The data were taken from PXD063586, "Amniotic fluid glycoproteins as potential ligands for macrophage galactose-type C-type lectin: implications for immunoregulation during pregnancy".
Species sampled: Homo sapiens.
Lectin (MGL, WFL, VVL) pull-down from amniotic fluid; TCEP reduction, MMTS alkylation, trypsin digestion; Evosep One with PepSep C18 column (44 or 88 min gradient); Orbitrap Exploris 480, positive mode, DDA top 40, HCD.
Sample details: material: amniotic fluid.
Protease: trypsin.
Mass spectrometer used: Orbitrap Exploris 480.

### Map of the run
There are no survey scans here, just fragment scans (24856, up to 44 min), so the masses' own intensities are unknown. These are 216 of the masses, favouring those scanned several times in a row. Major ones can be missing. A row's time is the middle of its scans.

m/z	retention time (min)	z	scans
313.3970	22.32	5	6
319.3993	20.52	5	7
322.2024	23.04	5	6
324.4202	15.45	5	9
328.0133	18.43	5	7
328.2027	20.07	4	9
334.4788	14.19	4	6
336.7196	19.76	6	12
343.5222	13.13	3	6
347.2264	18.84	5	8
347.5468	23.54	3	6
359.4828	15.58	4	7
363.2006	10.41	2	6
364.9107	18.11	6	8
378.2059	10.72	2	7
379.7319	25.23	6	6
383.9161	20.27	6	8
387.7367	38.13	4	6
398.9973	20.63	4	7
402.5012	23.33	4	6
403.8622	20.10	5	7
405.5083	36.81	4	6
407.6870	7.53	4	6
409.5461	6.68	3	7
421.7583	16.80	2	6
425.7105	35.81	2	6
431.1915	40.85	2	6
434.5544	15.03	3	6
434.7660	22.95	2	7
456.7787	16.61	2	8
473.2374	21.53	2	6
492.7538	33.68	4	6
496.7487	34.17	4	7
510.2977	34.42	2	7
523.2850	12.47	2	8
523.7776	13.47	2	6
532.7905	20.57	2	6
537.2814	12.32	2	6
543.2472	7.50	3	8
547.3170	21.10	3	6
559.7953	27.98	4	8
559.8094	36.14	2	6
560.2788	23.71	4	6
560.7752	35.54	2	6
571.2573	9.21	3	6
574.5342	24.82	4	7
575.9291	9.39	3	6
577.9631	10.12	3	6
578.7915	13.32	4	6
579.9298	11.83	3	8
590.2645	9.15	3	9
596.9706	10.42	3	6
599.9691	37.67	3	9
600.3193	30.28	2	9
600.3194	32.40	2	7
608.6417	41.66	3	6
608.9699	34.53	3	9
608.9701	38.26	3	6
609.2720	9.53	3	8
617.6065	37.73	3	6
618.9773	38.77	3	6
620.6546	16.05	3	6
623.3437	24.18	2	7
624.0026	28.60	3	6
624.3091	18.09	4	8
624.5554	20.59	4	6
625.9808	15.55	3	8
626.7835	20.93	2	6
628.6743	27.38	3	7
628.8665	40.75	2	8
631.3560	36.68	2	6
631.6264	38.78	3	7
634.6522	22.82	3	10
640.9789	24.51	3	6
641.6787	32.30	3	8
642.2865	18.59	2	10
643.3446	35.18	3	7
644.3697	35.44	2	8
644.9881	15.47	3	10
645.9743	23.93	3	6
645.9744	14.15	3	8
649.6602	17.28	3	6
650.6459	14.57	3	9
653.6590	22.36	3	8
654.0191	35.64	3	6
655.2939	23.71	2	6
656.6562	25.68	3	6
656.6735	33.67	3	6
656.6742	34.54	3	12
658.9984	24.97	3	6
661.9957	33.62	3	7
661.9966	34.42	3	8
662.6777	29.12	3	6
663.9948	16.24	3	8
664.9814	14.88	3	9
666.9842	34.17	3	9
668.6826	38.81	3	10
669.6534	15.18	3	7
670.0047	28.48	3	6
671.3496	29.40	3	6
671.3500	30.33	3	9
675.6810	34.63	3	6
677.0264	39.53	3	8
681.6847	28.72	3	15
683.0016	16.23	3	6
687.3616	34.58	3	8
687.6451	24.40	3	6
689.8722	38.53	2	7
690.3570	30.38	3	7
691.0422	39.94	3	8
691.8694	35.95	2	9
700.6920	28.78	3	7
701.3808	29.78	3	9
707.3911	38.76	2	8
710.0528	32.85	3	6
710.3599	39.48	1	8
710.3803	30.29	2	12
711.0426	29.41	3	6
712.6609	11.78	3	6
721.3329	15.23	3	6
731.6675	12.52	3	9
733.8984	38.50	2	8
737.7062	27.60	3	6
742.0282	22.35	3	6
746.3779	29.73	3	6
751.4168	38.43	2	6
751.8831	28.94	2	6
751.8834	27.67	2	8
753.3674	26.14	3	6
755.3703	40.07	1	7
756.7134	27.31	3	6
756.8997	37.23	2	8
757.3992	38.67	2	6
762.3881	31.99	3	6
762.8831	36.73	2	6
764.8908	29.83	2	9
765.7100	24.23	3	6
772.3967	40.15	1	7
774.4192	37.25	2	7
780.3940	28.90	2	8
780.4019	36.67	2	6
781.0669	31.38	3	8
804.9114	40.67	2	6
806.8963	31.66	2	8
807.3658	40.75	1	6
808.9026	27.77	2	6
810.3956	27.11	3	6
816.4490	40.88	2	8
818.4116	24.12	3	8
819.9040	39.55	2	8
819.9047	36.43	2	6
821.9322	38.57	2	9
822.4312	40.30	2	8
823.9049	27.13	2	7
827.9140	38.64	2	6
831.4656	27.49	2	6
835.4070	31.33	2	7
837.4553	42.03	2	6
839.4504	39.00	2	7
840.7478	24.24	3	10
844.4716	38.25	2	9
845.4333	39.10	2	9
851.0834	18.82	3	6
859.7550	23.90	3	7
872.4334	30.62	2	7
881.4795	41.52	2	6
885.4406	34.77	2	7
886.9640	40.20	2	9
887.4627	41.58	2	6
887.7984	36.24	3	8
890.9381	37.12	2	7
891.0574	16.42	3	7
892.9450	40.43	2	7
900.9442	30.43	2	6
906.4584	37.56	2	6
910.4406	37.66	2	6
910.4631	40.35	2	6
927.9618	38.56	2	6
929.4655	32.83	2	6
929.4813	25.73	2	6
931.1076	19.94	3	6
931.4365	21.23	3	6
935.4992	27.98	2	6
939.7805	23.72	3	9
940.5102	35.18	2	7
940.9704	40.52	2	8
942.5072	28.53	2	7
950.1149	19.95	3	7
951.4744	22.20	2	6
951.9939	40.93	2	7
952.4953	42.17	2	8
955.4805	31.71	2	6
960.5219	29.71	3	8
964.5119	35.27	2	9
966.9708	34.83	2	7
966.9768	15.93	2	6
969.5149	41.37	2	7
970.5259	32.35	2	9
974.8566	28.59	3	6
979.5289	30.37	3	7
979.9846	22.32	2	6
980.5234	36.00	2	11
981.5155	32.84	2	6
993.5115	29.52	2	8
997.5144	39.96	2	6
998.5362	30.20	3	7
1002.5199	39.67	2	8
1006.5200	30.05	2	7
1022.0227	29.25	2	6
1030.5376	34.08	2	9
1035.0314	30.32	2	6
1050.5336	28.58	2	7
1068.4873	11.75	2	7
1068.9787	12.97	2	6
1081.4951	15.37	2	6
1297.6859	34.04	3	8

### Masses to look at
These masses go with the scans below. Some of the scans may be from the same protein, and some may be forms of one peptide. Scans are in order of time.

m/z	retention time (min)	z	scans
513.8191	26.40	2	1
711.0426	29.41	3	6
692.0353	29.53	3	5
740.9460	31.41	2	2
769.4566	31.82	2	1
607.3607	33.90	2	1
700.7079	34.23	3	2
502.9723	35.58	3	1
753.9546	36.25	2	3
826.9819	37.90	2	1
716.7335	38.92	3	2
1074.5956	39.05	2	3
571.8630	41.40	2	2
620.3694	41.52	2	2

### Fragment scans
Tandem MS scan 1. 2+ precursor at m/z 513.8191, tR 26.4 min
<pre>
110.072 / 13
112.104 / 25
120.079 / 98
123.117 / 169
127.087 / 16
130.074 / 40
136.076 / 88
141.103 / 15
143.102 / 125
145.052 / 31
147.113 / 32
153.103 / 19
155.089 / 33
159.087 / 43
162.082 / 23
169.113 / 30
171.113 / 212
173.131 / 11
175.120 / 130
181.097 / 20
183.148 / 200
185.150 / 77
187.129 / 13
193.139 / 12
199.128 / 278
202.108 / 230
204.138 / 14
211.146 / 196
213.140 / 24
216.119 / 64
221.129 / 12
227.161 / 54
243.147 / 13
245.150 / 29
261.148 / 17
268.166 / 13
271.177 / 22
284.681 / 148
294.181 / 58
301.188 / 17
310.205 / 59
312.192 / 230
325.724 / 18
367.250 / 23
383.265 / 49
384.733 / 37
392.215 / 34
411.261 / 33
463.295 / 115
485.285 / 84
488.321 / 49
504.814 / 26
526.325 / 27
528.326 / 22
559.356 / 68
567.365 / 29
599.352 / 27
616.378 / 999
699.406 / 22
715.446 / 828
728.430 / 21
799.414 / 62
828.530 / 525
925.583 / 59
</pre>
Peak labels: 175.120 (y1), 488.321 (y4), 559.356 (y5), 616.378 (y6), 715.446 (y7), 828.530 (y8), 925.583 (y9), 463.295 (y9^2+), 312.192 (b3), 411.261 (b4), 271.177 (y2-17), 599.352 (y6-17), 181.097 (b2-18), 294.181 (b3-18), 171.113 (a2), 383.265 (a4), 504.814 (p-18^2+), 183.148 (internal PL-28), 211.146 (internal PL)
Peptide call: TPLVGASLLR
Certainty: high, 99%

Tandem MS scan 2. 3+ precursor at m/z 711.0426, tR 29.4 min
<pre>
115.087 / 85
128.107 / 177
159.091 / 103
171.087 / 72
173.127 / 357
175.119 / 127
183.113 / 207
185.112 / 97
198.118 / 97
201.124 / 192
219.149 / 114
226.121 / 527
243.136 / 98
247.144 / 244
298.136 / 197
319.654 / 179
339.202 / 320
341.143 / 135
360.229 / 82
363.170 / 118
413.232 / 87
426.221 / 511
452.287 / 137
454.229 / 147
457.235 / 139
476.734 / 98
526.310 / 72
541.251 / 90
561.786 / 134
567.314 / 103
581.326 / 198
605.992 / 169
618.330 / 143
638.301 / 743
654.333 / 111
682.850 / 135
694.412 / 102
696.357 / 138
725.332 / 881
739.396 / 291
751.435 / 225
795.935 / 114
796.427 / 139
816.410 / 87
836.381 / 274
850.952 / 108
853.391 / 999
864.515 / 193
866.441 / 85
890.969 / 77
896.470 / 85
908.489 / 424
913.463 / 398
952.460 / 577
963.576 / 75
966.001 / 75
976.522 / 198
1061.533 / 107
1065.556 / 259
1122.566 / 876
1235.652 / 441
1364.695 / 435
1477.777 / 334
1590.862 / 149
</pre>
Peak labels: 175.119 (y1), 426.221 (y3), 541.251 (y4), 638.301 (y5), 319.654 (y5^2+), 725.332 (y6), 363.170 (y6^2+), 853.391 (y7), 952.460 (y8), 476.734 (y8^2+), 1122.566 (y10), 561.786 (y10^2+), 1235.652 (y11), 618.330 (y11^2+), 1364.695 (y12), 682.850 (y12^2+), 1477.777 (y13), 739.396 (y13^2+), 795.935 (y14^2+), 908.489 (y16^2+), 605.992 (y16^3+), 966.001 (y17^2+), 201.124 (b2), 896.470 (b8), 1590.862 (b15), 850.952 (y15-18^2+), 183.113 (b2-18), 298.136 (b3-18), 173.127 (a2), 226.121 (internal PQ), 243.136 (internal LE), 339.202 (internal PQL), 341.143 (internal DPQ), 452.287 (internal PQLL), 454.229 (internal DPQL), 581.326 (internal PQLLE), 694.412 (internal PQLLEL)
Peptide call: VTDPQLLELGLVQSPDGH[Carbamidomethyl]R
Certainty: medium, 75%
Alternatives: other - very low, 25%

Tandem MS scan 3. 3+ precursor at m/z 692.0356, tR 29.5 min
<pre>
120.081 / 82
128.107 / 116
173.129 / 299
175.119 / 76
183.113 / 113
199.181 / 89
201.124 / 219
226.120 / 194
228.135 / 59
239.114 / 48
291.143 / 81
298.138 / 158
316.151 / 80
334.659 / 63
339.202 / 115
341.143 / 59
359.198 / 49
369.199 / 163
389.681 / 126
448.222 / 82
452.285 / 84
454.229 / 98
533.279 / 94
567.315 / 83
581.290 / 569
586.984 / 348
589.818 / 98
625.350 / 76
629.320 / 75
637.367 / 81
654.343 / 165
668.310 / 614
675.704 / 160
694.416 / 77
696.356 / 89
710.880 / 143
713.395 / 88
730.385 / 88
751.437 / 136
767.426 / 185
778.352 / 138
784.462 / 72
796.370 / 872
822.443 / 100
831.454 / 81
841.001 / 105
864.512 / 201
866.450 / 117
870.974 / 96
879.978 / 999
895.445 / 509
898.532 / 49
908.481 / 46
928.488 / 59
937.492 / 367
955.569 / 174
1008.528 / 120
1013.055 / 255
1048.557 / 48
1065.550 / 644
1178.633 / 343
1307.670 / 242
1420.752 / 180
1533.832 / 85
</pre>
Peak labels: 175.119 (y1), 369.199 (y3), 291.143 (y5^2+), 668.310 (y6), 334.659 (y6^2+), 796.370 (y7), 895.445 (y8), 448.222 (y8^2+), 1008.528 (y9), 1065.550 (y10), 533.279 (y10^2+), 1178.633 (y11), 589.818 (y11^2+), 1307.670 (y12), 1420.752 (y13), 710.880 (y13^2+), 1533.832 (y14), 831.454 (y15^2+), 879.978 (y16^2+), 937.492 (y17^2+), 201.124 (b2), 316.151 (b3), 654.343 (b6), 767.426 (b7), 778.352 (y7-18), 389.681 (y7-18^2+), 822.443 (y15-18^2+), 870.974 (y16-18^2+), 928.488 (y17-18^2+), 183.113 (b2-18), 298.138 (b3-18), 1048.557 (b10-18), 173.129 (a2), 226.120 (internal PQ), 228.135 (internal VQ), 339.202 (internal PQL), 341.143 (internal DPQ), 452.285 (internal PQLL), 454.229 (internal DPQL), 694.416 (internal PQLLEL)
Peptide call: VTDPQLLELGLVQSPDGHR
Certainty: high, 99%

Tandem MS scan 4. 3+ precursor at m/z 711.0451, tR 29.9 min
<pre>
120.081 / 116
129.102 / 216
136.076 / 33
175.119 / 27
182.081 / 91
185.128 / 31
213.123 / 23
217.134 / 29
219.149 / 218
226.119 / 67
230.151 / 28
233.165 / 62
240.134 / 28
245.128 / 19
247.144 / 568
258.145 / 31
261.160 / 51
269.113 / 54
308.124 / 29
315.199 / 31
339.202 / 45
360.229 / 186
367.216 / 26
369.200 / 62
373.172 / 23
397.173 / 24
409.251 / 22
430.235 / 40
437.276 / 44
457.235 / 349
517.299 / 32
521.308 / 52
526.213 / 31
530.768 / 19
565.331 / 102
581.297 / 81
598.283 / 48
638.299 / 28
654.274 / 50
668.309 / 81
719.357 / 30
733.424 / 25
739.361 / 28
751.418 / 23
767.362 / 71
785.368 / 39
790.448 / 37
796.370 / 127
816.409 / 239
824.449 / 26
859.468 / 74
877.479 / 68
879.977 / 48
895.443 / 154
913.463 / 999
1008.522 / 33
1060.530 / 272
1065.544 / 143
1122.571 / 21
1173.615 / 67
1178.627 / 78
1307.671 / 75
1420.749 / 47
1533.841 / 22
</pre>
Compared with scan 3, the neutral mass is about 57.03 Da heavier. Recurring here: that scan's y8, y9, y10, y11, y12, y13, y14 and y16^2+. Moved by the same mass: scan 3's b2 to 258.145, b3 to 373.172, b7 to 824.449.
Peak labels: 175.119 (y1), 369.200 (y3), 668.309 (y6), 796.370 (y7), 895.443 (y8), 1008.522 (y9), 1065.544 (y10), 1178.627 (y11), 1307.671 (y12), 1420.749 (y13), 1533.841 (y14), 879.977 (y16^2+), 258.145 (b2), 373.172 (b3), 598.283 (b5), 824.449 (b7), 240.134 (b2-18), 129.102 (a1), 230.151 (a2), 339.202 (internal PQL)
Peptide call: [Carbamidomethyl]-VTDPQLLELGLVQSPDGHR
Certainty: medium, 75%
Alternatives: other - very low, 25%

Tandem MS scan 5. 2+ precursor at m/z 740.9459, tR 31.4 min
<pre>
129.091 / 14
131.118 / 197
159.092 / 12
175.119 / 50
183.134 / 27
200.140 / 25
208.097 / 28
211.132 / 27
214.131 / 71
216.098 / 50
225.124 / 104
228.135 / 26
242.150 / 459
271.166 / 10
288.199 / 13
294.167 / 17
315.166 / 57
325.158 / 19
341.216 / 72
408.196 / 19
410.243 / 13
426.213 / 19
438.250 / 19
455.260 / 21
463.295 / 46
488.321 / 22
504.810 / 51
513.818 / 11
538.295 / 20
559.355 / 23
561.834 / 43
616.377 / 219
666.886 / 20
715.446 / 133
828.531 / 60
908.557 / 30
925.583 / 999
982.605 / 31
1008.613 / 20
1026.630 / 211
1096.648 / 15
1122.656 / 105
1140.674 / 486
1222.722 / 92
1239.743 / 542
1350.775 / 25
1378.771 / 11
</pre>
Compared with scan 1, this peptide measures about 454.25 Da heavier. Recurring here: that scan's y1, y4, y5, y6, y7, y8, y9 and y9^2+.
Peak labels: 175.119 (y1), 488.321 (y4), 559.355 (y5), 616.377 (y6), 715.446 (y7), 828.531 (y8), 925.583 (y9), 463.295 (y9^2+), 1026.630 (y10), 513.818 (y10^2+), 1140.674 (y11), 1239.743 (y12), 242.150 (b2), 341.216 (b3), 455.260 (b4), 908.557 (y9-17), 1008.613 (y10-18), 504.810 (y10-18^2+), 1122.656 (y11-18), 561.834 (y11-18^2+), 1222.722 (y12-17), 1350.775 (y13-17), 225.124 (b2-17), 538.295 (b5-18), 200.140 (internal QV-28), 216.098 (internal NT), 228.135 (internal QV), 315.166 (internal VNT)
Peptide call: LQVNTPLVGASLLR
Certainty: high, 99%

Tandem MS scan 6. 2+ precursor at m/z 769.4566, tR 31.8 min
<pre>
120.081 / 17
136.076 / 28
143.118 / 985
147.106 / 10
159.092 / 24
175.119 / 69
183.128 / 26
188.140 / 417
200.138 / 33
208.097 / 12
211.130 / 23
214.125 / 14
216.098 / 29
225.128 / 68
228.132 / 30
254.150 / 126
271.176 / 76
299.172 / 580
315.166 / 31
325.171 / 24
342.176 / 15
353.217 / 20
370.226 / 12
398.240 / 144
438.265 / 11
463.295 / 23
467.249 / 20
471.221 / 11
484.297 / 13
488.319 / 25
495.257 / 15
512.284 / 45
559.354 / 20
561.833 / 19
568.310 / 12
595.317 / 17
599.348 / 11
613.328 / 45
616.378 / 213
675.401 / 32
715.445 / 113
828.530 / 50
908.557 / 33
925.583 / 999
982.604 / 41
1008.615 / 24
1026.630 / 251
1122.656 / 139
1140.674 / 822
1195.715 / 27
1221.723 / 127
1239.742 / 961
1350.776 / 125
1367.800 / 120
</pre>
Against scan 5, this peptide measures about 57.02 Da heavier. The peaks in common include that scan's y6, y7, y8, y9, y9^2+, y10, y11 and y12. Shifted by that mass: scan 5's b2 to 299.172, b3 to 398.240, b4 to 512.284.
Peak labels: 175.119 (y1), 488.319 (y4), 559.354 (y5), 616.378 (y6), 715.445 (y7), 828.530 (y8), 925.583 (y9), 463.295 (y9^2+), 1026.630 (y10), 1140.674 (y11), 1239.742 (y12), 1367.800 (y13), 299.172 (b2), 398.240 (b3), 512.284 (b4), 613.328 (b5), 599.348 (y6-17), 908.557 (y9-17), 1008.615 (y10-18), 1122.656 (y11-18), 561.833 (y11-18^2+), 1221.723 (y12-18), 1350.776 (y13-17), 675.401 (y13-18^2+), 495.257 (b4-17), 595.317 (b5-18), 143.118 (a1), 271.176 (a2), 216.098 (internal NT), 315.166 (internal VNT), 342.176 (internal QVN)
Peptide call: [Carbamidomethyl]-LQVNTPLVGASLLR
Certainty: fairly high, 85%
Alternatives: other - very low, 15%

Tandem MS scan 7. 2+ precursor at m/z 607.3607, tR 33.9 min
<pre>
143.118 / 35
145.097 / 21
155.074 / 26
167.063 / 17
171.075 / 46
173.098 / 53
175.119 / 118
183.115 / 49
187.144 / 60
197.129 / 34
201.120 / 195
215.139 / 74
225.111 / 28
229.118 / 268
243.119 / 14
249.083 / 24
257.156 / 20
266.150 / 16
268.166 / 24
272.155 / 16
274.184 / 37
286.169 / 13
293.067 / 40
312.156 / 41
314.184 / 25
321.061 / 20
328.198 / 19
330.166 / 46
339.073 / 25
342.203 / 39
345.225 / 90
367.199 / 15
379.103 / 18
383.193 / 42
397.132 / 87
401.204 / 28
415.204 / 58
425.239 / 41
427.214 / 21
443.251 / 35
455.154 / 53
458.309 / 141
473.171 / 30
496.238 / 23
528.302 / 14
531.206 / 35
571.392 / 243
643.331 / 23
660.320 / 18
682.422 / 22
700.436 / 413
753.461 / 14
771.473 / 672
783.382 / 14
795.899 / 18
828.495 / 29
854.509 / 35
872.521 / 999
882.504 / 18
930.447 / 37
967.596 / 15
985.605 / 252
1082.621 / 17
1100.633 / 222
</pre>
Peak labels: 175.119 (y1), 274.184 (y2), 345.225 (y3), 458.309 (y4), 571.392 (y5), 700.436 (y6), 771.473 (y7), 872.521 (y8), 985.605 (y9), 1100.633 (y10), 229.118 (b2), 342.203 (b3), 443.251 (b4), 643.331 (b6), 328.198 (y3-17), 682.422 (y6-18), 753.461 (y7-18), 854.509 (y8-18), 967.596 (y9-18), 1082.621 (y10-18), 425.239 (b4-18), 187.144 (internal IT-28), 197.129 (internal IT-18), 215.139 (internal IT), 312.156 (internal DIT-18), 330.166 (internal DIT), 401.204 (internal DITA)
Peptide call: LDITAEILAVR
Certainty: high, 99%

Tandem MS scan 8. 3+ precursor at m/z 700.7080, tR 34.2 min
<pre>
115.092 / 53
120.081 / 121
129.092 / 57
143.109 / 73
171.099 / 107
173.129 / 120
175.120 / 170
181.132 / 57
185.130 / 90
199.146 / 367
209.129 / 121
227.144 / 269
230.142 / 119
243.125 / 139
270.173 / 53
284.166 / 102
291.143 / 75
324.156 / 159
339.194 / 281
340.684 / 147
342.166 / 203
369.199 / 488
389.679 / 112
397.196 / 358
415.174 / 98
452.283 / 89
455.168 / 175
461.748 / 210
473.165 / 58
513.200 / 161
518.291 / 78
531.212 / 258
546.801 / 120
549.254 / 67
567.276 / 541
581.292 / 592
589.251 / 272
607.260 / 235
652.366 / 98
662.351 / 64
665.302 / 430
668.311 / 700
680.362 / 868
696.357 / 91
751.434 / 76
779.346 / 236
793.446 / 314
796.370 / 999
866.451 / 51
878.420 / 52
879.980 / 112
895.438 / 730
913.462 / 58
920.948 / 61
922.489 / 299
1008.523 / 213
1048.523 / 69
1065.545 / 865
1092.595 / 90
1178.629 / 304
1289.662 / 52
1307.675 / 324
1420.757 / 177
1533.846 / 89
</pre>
Against scan 3, the neutral mass is about 26.02 Da heavier. Recurring here: scan 3's y8, y9, y10, y11, y12, y13, y14 and y16^2+. Moved by the same mass: scan 3's b3 to 342.166, b6 to 680.362, b7 to 793.446.
Peak labels: 175.120 (y1), 369.199 (y3), 291.143 (y5^2+), 668.311 (y6), 796.370 (y7), 895.438 (y8), 1008.523 (y9), 1065.545 (y10), 1178.629 (y11), 1307.675 (y12), 1420.757 (y13), 1533.846 (y14), 879.980 (y16^2+), 342.166 (b3), 567.276 (b5), 680.362 (b6), 793.446 (b7), 922.489 (b8), 1092.595 (b10), 779.346 (y7-17), 389.679 (y7-18^2+), 878.420 (y8-17), 1048.523 (y10-17), 1289.662 (y12-18), 209.129 (b2-18), 324.156 (b3-18), 662.351 (b6-18), 199.146 (a2), 652.366 (a6)
Peptide call: [Delta:H(2)C(2)]-VTDPQLLELGLVQSPDGHR
Certainty: fairly high, 85%
Alternatives: other - very low, 15%

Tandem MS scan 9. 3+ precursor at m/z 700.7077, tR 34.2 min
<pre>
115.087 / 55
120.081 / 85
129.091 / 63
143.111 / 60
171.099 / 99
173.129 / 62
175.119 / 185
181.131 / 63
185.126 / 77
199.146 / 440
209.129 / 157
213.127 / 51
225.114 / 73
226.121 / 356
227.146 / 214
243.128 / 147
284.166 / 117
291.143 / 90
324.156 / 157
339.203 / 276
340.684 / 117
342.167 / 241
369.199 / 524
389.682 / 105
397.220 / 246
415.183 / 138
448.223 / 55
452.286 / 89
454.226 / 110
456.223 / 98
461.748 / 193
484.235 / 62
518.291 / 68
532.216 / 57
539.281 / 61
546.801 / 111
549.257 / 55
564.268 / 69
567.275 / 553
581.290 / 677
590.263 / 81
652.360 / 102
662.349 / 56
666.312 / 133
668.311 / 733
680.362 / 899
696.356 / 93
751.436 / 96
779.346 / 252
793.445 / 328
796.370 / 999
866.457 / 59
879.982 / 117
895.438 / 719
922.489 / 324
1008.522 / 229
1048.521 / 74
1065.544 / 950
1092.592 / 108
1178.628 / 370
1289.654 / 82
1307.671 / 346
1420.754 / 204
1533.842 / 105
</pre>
Same precursor as scan 8 and at about the same time. Recurring here: that scan's y8, y9, y10, y11, y12, y13, y14 and y16^2+.
Peak labels: 175.119 (y1), 369.199 (y3), 291.143 (y5^2+), 668.311 (y6), 796.370 (y7), 895.438 (y8), 448.223 (y8^2+), 1008.522 (y9), 1065.544 (y10), 1178.628 (y11), 1307.671 (y12), 1420.754 (y13), 1533.842 (y14), 879.982 (y16^2+), 342.167 (b3), 567.275 (b5), 680.362 (b6), 793.445 (b7), 922.489 (b8), 1092.592 (b10), 779.346 (y7-17), 389.682 (y7-18^2+), 1048.521 (y10-17), 1289.654 (y12-18), 209.129 (b2-18), 324.156 (b3-18), 662.349 (b6-18), 199.146 (a2), 539.281 (a5), 226.121 (internal PQ), 339.203 (internal PQL), 452.286 (internal PQLL)
Peptide call: [Delta:H(2)C(2)]-VTDPQLLELGLVQSPDGHR
Certainty: fairly high, 85%
Alternatives: other - very low, 15%

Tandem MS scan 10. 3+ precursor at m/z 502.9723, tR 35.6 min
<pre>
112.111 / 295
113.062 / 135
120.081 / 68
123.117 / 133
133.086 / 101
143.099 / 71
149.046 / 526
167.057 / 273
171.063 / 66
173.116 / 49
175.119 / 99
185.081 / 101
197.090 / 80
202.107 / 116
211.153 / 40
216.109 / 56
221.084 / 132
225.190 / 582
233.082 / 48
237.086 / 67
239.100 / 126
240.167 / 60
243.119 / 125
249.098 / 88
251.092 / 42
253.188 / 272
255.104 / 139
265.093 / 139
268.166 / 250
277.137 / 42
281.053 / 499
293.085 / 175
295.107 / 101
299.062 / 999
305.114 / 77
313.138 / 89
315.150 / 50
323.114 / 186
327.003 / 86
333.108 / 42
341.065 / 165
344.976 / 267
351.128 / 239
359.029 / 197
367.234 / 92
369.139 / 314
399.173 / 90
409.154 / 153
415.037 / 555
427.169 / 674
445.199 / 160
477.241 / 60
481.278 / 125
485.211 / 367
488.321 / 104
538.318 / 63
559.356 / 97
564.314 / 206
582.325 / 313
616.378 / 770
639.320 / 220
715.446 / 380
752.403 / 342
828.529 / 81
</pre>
Against scan 5, this peptide measures about 26.02 Da heavier. Recurring here: scan 5's y1, y4, y5, y6, y7 and y8. Shifted by that mass: that scan's b2 to 268.166, b3 to 367.234, b4 to 481.278.
Peak labels: 175.119 (y1), 488.321 (y4), 559.356 (y5), 616.378 (y6), 715.446 (y7), 828.529 (y8), 268.166 (b2), 367.234 (b3), 481.278 (b4), 582.325 (b5), 564.314 (b5-18), 112.111 (a1)
Peptide call: [Delta:H(2)C(2)]-LQVNTPLVGASLLR
Certainty: fairly high, 90%

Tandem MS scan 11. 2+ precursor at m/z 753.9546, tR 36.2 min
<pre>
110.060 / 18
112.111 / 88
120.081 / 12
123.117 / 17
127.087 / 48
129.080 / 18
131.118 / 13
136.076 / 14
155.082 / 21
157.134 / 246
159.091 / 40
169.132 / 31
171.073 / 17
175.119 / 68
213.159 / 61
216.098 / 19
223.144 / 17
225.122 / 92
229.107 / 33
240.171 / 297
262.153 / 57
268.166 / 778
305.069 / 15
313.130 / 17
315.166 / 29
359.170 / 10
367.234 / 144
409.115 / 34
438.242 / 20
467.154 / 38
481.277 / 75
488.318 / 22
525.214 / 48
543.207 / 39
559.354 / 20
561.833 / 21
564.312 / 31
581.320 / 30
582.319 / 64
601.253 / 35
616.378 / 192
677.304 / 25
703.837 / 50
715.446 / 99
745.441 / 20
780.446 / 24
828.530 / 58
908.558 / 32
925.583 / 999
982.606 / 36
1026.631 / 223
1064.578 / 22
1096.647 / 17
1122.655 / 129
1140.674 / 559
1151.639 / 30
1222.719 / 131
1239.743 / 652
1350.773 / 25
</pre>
Same neutral mass as scan 10, in a different charge state. Recurring here: scan 10's b4, b5, y1, y4, y5, y6, y7 and y8.
Peak labels: 175.119 (y1), 488.318 (y4), 559.354 (y5), 616.378 (y6), 715.446 (y7), 828.530 (y8), 925.583 (y9), 1026.631 (y10), 1140.674 (y11), 1239.743 (y12), 268.166 (b2), 367.234 (b3), 481.277 (b4), 582.319 (b5), 908.558 (y9-17), 1122.655 (y11-18), 561.833 (y11-18^2+), 1222.719 (y12-17), 1350.773 (y13-17), 564.312 (b5-18), 112.111 (a1), 240.171 (a2), 745.441 (p-17^2+), 213.159 (internal LV), 216.098 (internal NT), 315.166 (internal VNT)
Peptide call: [Delta:H(2)C(2)]-LQVNTPLVGASLLR
Certainty: fairly high, 85%
Alternatives: other - very low, 15%

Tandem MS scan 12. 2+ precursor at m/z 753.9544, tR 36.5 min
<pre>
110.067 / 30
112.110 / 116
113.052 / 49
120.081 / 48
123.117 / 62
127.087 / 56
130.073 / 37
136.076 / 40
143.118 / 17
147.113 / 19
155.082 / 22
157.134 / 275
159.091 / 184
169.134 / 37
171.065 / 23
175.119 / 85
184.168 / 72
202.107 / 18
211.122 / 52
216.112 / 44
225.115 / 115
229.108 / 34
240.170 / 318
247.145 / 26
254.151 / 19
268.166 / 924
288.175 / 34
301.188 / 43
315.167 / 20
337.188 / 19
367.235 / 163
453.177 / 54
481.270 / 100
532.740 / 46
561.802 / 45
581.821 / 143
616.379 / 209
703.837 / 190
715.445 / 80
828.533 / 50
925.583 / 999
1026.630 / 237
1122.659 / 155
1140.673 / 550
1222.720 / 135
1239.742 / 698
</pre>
The same precursor as scan 11 and at about the same time. Recurring here: scan 11's y1, y6, y7, y8, y9, y10, y11 and y12.
Peak labels: 175.119 (y1), 616.379 (y6), 715.445 (y7), 828.533 (y8), 925.583 (y9), 1026.630 (y10), 1140.673 (y11), 1239.742 (y12), 268.166 (b2), 367.235 (b3), 1122.659 (y11-18), 1222.720 (y12-17), 112.110 (a1), 240.170 (a2), 315.167 (internal VNT)
Peptide call: [Delta:H(2)C(2)]-LQVNTPLVGASLLR
Certainty: fairly high, 85%
Alternatives: other - very low, 15%

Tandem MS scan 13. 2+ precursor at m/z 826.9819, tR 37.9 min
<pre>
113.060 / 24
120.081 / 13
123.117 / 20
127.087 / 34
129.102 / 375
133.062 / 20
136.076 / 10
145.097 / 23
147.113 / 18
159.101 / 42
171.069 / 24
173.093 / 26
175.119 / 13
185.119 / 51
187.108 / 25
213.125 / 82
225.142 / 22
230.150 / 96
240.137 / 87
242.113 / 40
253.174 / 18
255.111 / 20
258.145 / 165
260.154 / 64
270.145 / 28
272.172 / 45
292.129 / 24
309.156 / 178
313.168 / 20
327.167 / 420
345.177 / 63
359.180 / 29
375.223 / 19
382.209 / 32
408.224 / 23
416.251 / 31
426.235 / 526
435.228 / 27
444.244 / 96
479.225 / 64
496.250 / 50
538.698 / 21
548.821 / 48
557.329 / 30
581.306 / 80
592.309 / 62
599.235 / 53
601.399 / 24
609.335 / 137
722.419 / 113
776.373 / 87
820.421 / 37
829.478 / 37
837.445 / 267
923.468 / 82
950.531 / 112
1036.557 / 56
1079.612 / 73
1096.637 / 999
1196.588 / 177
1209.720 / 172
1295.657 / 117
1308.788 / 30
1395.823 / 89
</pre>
Peak labels: 147.113 (y1), 375.223 (y3), 829.478 (y7), 1096.637 (y10), 548.821 (y10^2+), 1209.720 (y11), 1308.788 (y12), 1395.823 (y13), 258.145 (b2), 345.177 (b3), 444.244 (b4), 557.329 (b5), 1079.612 (y10-17), 240.137 (b2-18), 327.167 (b3-18), 426.235 (b4-18), 129.102 (a1), 230.150 (a2), 416.251 (a4), 187.108 (internal SV), 382.209 (internal PGLN), 496.250 (internal PGLNN), 609.335 (internal PGLNNI)
Peptide call: [Carbamidomethyl]-VTSVIPGLNNIIDIK
Certainty: medium, 70%
Alternatives: other - very low, 30%

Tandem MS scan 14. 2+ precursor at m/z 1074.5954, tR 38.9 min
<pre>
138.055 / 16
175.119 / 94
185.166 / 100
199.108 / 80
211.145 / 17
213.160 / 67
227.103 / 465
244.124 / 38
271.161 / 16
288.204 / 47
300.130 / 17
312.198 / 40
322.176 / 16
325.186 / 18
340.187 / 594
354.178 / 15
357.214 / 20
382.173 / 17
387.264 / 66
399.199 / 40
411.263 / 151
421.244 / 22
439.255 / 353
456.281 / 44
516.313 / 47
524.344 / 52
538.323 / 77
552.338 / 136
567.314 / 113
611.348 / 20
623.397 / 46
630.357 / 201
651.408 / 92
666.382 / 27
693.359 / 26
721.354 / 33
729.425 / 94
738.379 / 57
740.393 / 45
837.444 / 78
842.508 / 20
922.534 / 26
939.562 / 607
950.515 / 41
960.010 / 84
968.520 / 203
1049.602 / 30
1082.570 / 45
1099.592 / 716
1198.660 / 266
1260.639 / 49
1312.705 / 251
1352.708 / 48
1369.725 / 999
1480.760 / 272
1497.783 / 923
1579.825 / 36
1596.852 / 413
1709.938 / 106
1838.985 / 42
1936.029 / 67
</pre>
Peak labels: 175.119 (y1), 288.204 (y2), 516.313 (y4), 630.357 (y5), 729.425 (y6), 842.508 (y7), 939.562 (y8), 1099.592 (y9), 1198.660 (y10), 1312.705 (y11), 1369.725 (y12), 1497.783 (y13), 1596.852 (y14), 1709.938 (y15), 1838.985 (y16), 1936.029 (y17), 968.520 (y17^2+), 213.160 (b2), 439.255 (b4), 552.338 (b5), 651.408 (b6), 1049.602 (b10), 922.534 (y8-17), 1082.570 (y9-17), 1352.708 (y12-17), 1480.760 (y13-17), 740.393 (y13-18^2+), 1579.825 (y14-17), 960.010 (y17-17^2+), 421.244 (b4-18), 185.166 (a2), 411.263 (a4), 524.344 (a5), 199.108 (internal PE-28), 211.145 (internal LP), 227.103 (internal PE), 300.130 (internal QGN), 322.176 (internal LPE-18), 340.187 (internal LPE), 399.199 (internal VQGN), 567.314 (internal PELVQ)
Peptide call: VLPELVQGNVC[Carbamidomethyl]PLVNEVLR
Certainty: high, 99%

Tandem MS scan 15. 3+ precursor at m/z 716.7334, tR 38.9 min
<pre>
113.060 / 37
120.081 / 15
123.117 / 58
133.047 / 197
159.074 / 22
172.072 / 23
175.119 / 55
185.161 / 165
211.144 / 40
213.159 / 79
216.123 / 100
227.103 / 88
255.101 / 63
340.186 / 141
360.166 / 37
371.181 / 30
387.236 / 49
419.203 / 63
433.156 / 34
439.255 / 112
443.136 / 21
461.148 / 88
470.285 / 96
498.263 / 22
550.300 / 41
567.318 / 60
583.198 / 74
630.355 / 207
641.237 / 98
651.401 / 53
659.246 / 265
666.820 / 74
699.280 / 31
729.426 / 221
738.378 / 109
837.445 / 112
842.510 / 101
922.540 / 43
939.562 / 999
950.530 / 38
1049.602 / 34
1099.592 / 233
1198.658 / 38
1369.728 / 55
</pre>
The same neutral mass as scan 14, at another charge and at about the same time. The peaks in common include scan 14's y1, y5, y6, y7, y8, y9, y10 and y12.
Peak labels: 175.119 (y1), 630.355 (y5), 729.426 (y6), 842.510 (y7), 939.562 (y8), 470.285 (y8^2+), 1099.592 (y9), 550.300 (y9^2+), 1198.658 (y10), 1369.728 (y12), 213.159 (b2), 439.255 (b4), 651.401 (b6), 950.530 (b9), 1049.602 (b10), 922.540 (y8-17), 172.072 (internal GN), 211.144 (internal LP), 227.103 (internal PE), 340.186 (internal LPE), 567.318 (internal PELVQ)
Peptide call: VLPELVQGNVC[Carbamidomethyl]PLVNEVLR
Certainty: high, 99%

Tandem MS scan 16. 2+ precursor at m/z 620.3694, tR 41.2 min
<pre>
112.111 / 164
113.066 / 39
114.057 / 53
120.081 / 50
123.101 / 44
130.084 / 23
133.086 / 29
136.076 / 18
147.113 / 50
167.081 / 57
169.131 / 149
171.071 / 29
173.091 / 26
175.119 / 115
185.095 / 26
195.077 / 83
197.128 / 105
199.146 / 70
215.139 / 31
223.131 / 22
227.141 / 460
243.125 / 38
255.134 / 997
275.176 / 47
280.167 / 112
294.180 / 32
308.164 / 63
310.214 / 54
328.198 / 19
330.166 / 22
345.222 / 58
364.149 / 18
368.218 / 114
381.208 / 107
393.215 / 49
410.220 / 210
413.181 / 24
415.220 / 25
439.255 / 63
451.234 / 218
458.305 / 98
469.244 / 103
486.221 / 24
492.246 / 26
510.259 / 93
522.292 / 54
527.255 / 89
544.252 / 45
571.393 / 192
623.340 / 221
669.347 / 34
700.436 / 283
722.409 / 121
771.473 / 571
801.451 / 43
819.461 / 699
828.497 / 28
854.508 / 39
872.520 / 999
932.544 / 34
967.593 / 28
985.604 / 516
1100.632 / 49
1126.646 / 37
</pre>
Against scan 7, this peptide measures about 26.02 Da heavier. The peaks in common include scan 7's y3, y4, y5, y6, y7, y8, y9 and y10. Shifted by that mass: that scan's b2 to 255.134, b3 to 368.218, b6 to 669.347.
Peak labels: 175.119 (y1), 345.222 (y3), 458.305 (y4), 571.393 (y5), 700.436 (y6), 771.473 (y7), 872.520 (y8), 985.604 (y9), 1100.632 (y10), 255.134 (b2), 368.218 (b3), 669.347 (b6), 328.198 (y3-17), 854.508 (y8-18), 967.593 (y9-18), 522.292 (b5-18), 112.111 (a1), 227.141 (a2), 173.091 (internal TA), 197.128 (internal IT-18), 215.139 (internal IT), 330.166 (internal DIT), 415.220 (internal ITAE)
Peptide call: [Delta:H(2)C(2)]-LDITAEILAVR
Certainty: fairly high, 85%
Alternatives: other - very low, 15%

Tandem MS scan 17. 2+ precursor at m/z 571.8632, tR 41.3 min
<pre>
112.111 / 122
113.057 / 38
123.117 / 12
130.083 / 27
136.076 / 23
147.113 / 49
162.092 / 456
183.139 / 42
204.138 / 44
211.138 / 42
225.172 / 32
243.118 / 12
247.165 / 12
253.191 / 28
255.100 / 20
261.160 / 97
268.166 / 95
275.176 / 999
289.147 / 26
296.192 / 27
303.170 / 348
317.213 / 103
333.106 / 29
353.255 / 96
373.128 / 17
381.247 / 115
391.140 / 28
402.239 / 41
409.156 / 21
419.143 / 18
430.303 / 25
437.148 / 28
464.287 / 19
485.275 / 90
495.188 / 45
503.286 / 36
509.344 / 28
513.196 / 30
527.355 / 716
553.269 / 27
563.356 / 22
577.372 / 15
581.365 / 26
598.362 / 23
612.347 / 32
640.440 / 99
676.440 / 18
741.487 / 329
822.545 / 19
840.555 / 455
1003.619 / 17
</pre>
Peak labels: 147.113 (y1), 430.303 (y4), 527.355 (y5), 640.440 (y6), 741.487 (y7), 840.555 (y8), 1003.619 (y9), 303.170 (b2), 402.239 (b3), 503.286 (b4), 822.545 (y8-18), 485.275 (b4-18), 598.362 (b5-18), 112.111 (a1), 275.176 (a2), 268.166 (internal PLG), 381.247 (internal IPLG), 136.076 (imm(Y))
Peptide call: [Delta:H(2)C(2)]-LYVTIPLGIK
Certainty: fairly high, 85%
Alternatives: other - very low, 15%

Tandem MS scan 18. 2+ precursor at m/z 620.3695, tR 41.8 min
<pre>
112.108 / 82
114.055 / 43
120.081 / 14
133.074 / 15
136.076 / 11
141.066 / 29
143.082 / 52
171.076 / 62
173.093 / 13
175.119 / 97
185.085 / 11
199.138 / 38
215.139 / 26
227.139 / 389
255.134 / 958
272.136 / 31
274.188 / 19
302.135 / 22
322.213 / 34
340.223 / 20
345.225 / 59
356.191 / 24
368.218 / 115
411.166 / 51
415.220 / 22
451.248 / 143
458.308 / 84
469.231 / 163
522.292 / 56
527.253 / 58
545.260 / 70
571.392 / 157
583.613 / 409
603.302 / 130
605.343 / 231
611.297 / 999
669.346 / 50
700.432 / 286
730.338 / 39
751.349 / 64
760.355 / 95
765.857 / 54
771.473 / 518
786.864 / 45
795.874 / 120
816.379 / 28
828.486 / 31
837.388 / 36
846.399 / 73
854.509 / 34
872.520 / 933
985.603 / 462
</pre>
Same precursor as scan 16. Shared peaks include that scan's y1, y3, y4, y5, y6, y7, y8 and y9.
Peak labels: 175.119 (y1), 274.188 (y2), 345.225 (y3), 458.308 (y4), 571.392 (y5), 700.432 (y6), 771.473 (y7), 872.520 (y8), 985.603 (y9), 255.134 (b2), 368.218 (b3), 669.346 (b6), 854.509 (y8-18), 522.292 (b5-18), 227.139 (a2), 340.223 (a3), 173.093 (internal TA), 215.139 (internal IT), 302.135 (internal TAE), 415.220 (internal ITAE)
Peptide call: [Delta:H(2)C(2)]-LDITAEILAVR
Certainty: fairly high, 85%
Alternatives: other - very low, 15%

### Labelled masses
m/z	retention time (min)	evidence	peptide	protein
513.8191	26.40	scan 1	TPLVGASLLR	BPIFA1
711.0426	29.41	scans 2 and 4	VTDPQLLELGLVQSPDGH[Carbamidomethyl]R (uncertain)	BPIFA1, if the peptide is right
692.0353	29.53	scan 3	VTDPQLLELGLVQSPDGHR	BPIFA1
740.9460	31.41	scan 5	LQVNTPLVGASLLR	BPIFA1
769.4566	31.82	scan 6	[Carbamidomethyl]-LQVNTPLVGASLLR	BPIFA1
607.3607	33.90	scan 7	LDITAEILAVR	BPIFA1
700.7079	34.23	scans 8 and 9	[Delta:H(2)C(2)]-VTDPQLLELGLVQSPDGHR	BPIFA1
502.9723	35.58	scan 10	[Delta:H(2)C(2)]-LQVNTPLVGASLLR	BPIFA1
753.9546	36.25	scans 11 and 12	[Delta:H(2)C(2)]-LQVNTPLVGASLLR	BPIFA1
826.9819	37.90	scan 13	[Carbamidomethyl]-VTSVIPGLNNIIDIK (uncertain)	BPIFA1, if the peptide is right
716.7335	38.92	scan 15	VLPELVQGNVC[Carbamidomethyl]PLVNEVLR	BPIFA1
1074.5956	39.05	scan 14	VLPELVQGNVC[Carbamidomethyl]PLVNEVLR	BPIFA1
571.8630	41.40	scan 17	[Delta:H(2)C(2)]-LYVTIPLGIK	BPIFA1
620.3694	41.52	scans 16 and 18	[Delta:H(2)C(2)]-LDITAEILAVR	BPIFA1

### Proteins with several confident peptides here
- Scans 1, 3, 5, 6, 7, 8, 9, 10, 11, 12, 14, 15, 16, 17 and 18: 6 peptides of BPI fold-containing family A member 1 (BPIFA1, Q9NP55). These scans cover residues 110-152, 157-167 and 214-232 of its 256 residues. Scans 2, 4 and 13 may belong here too.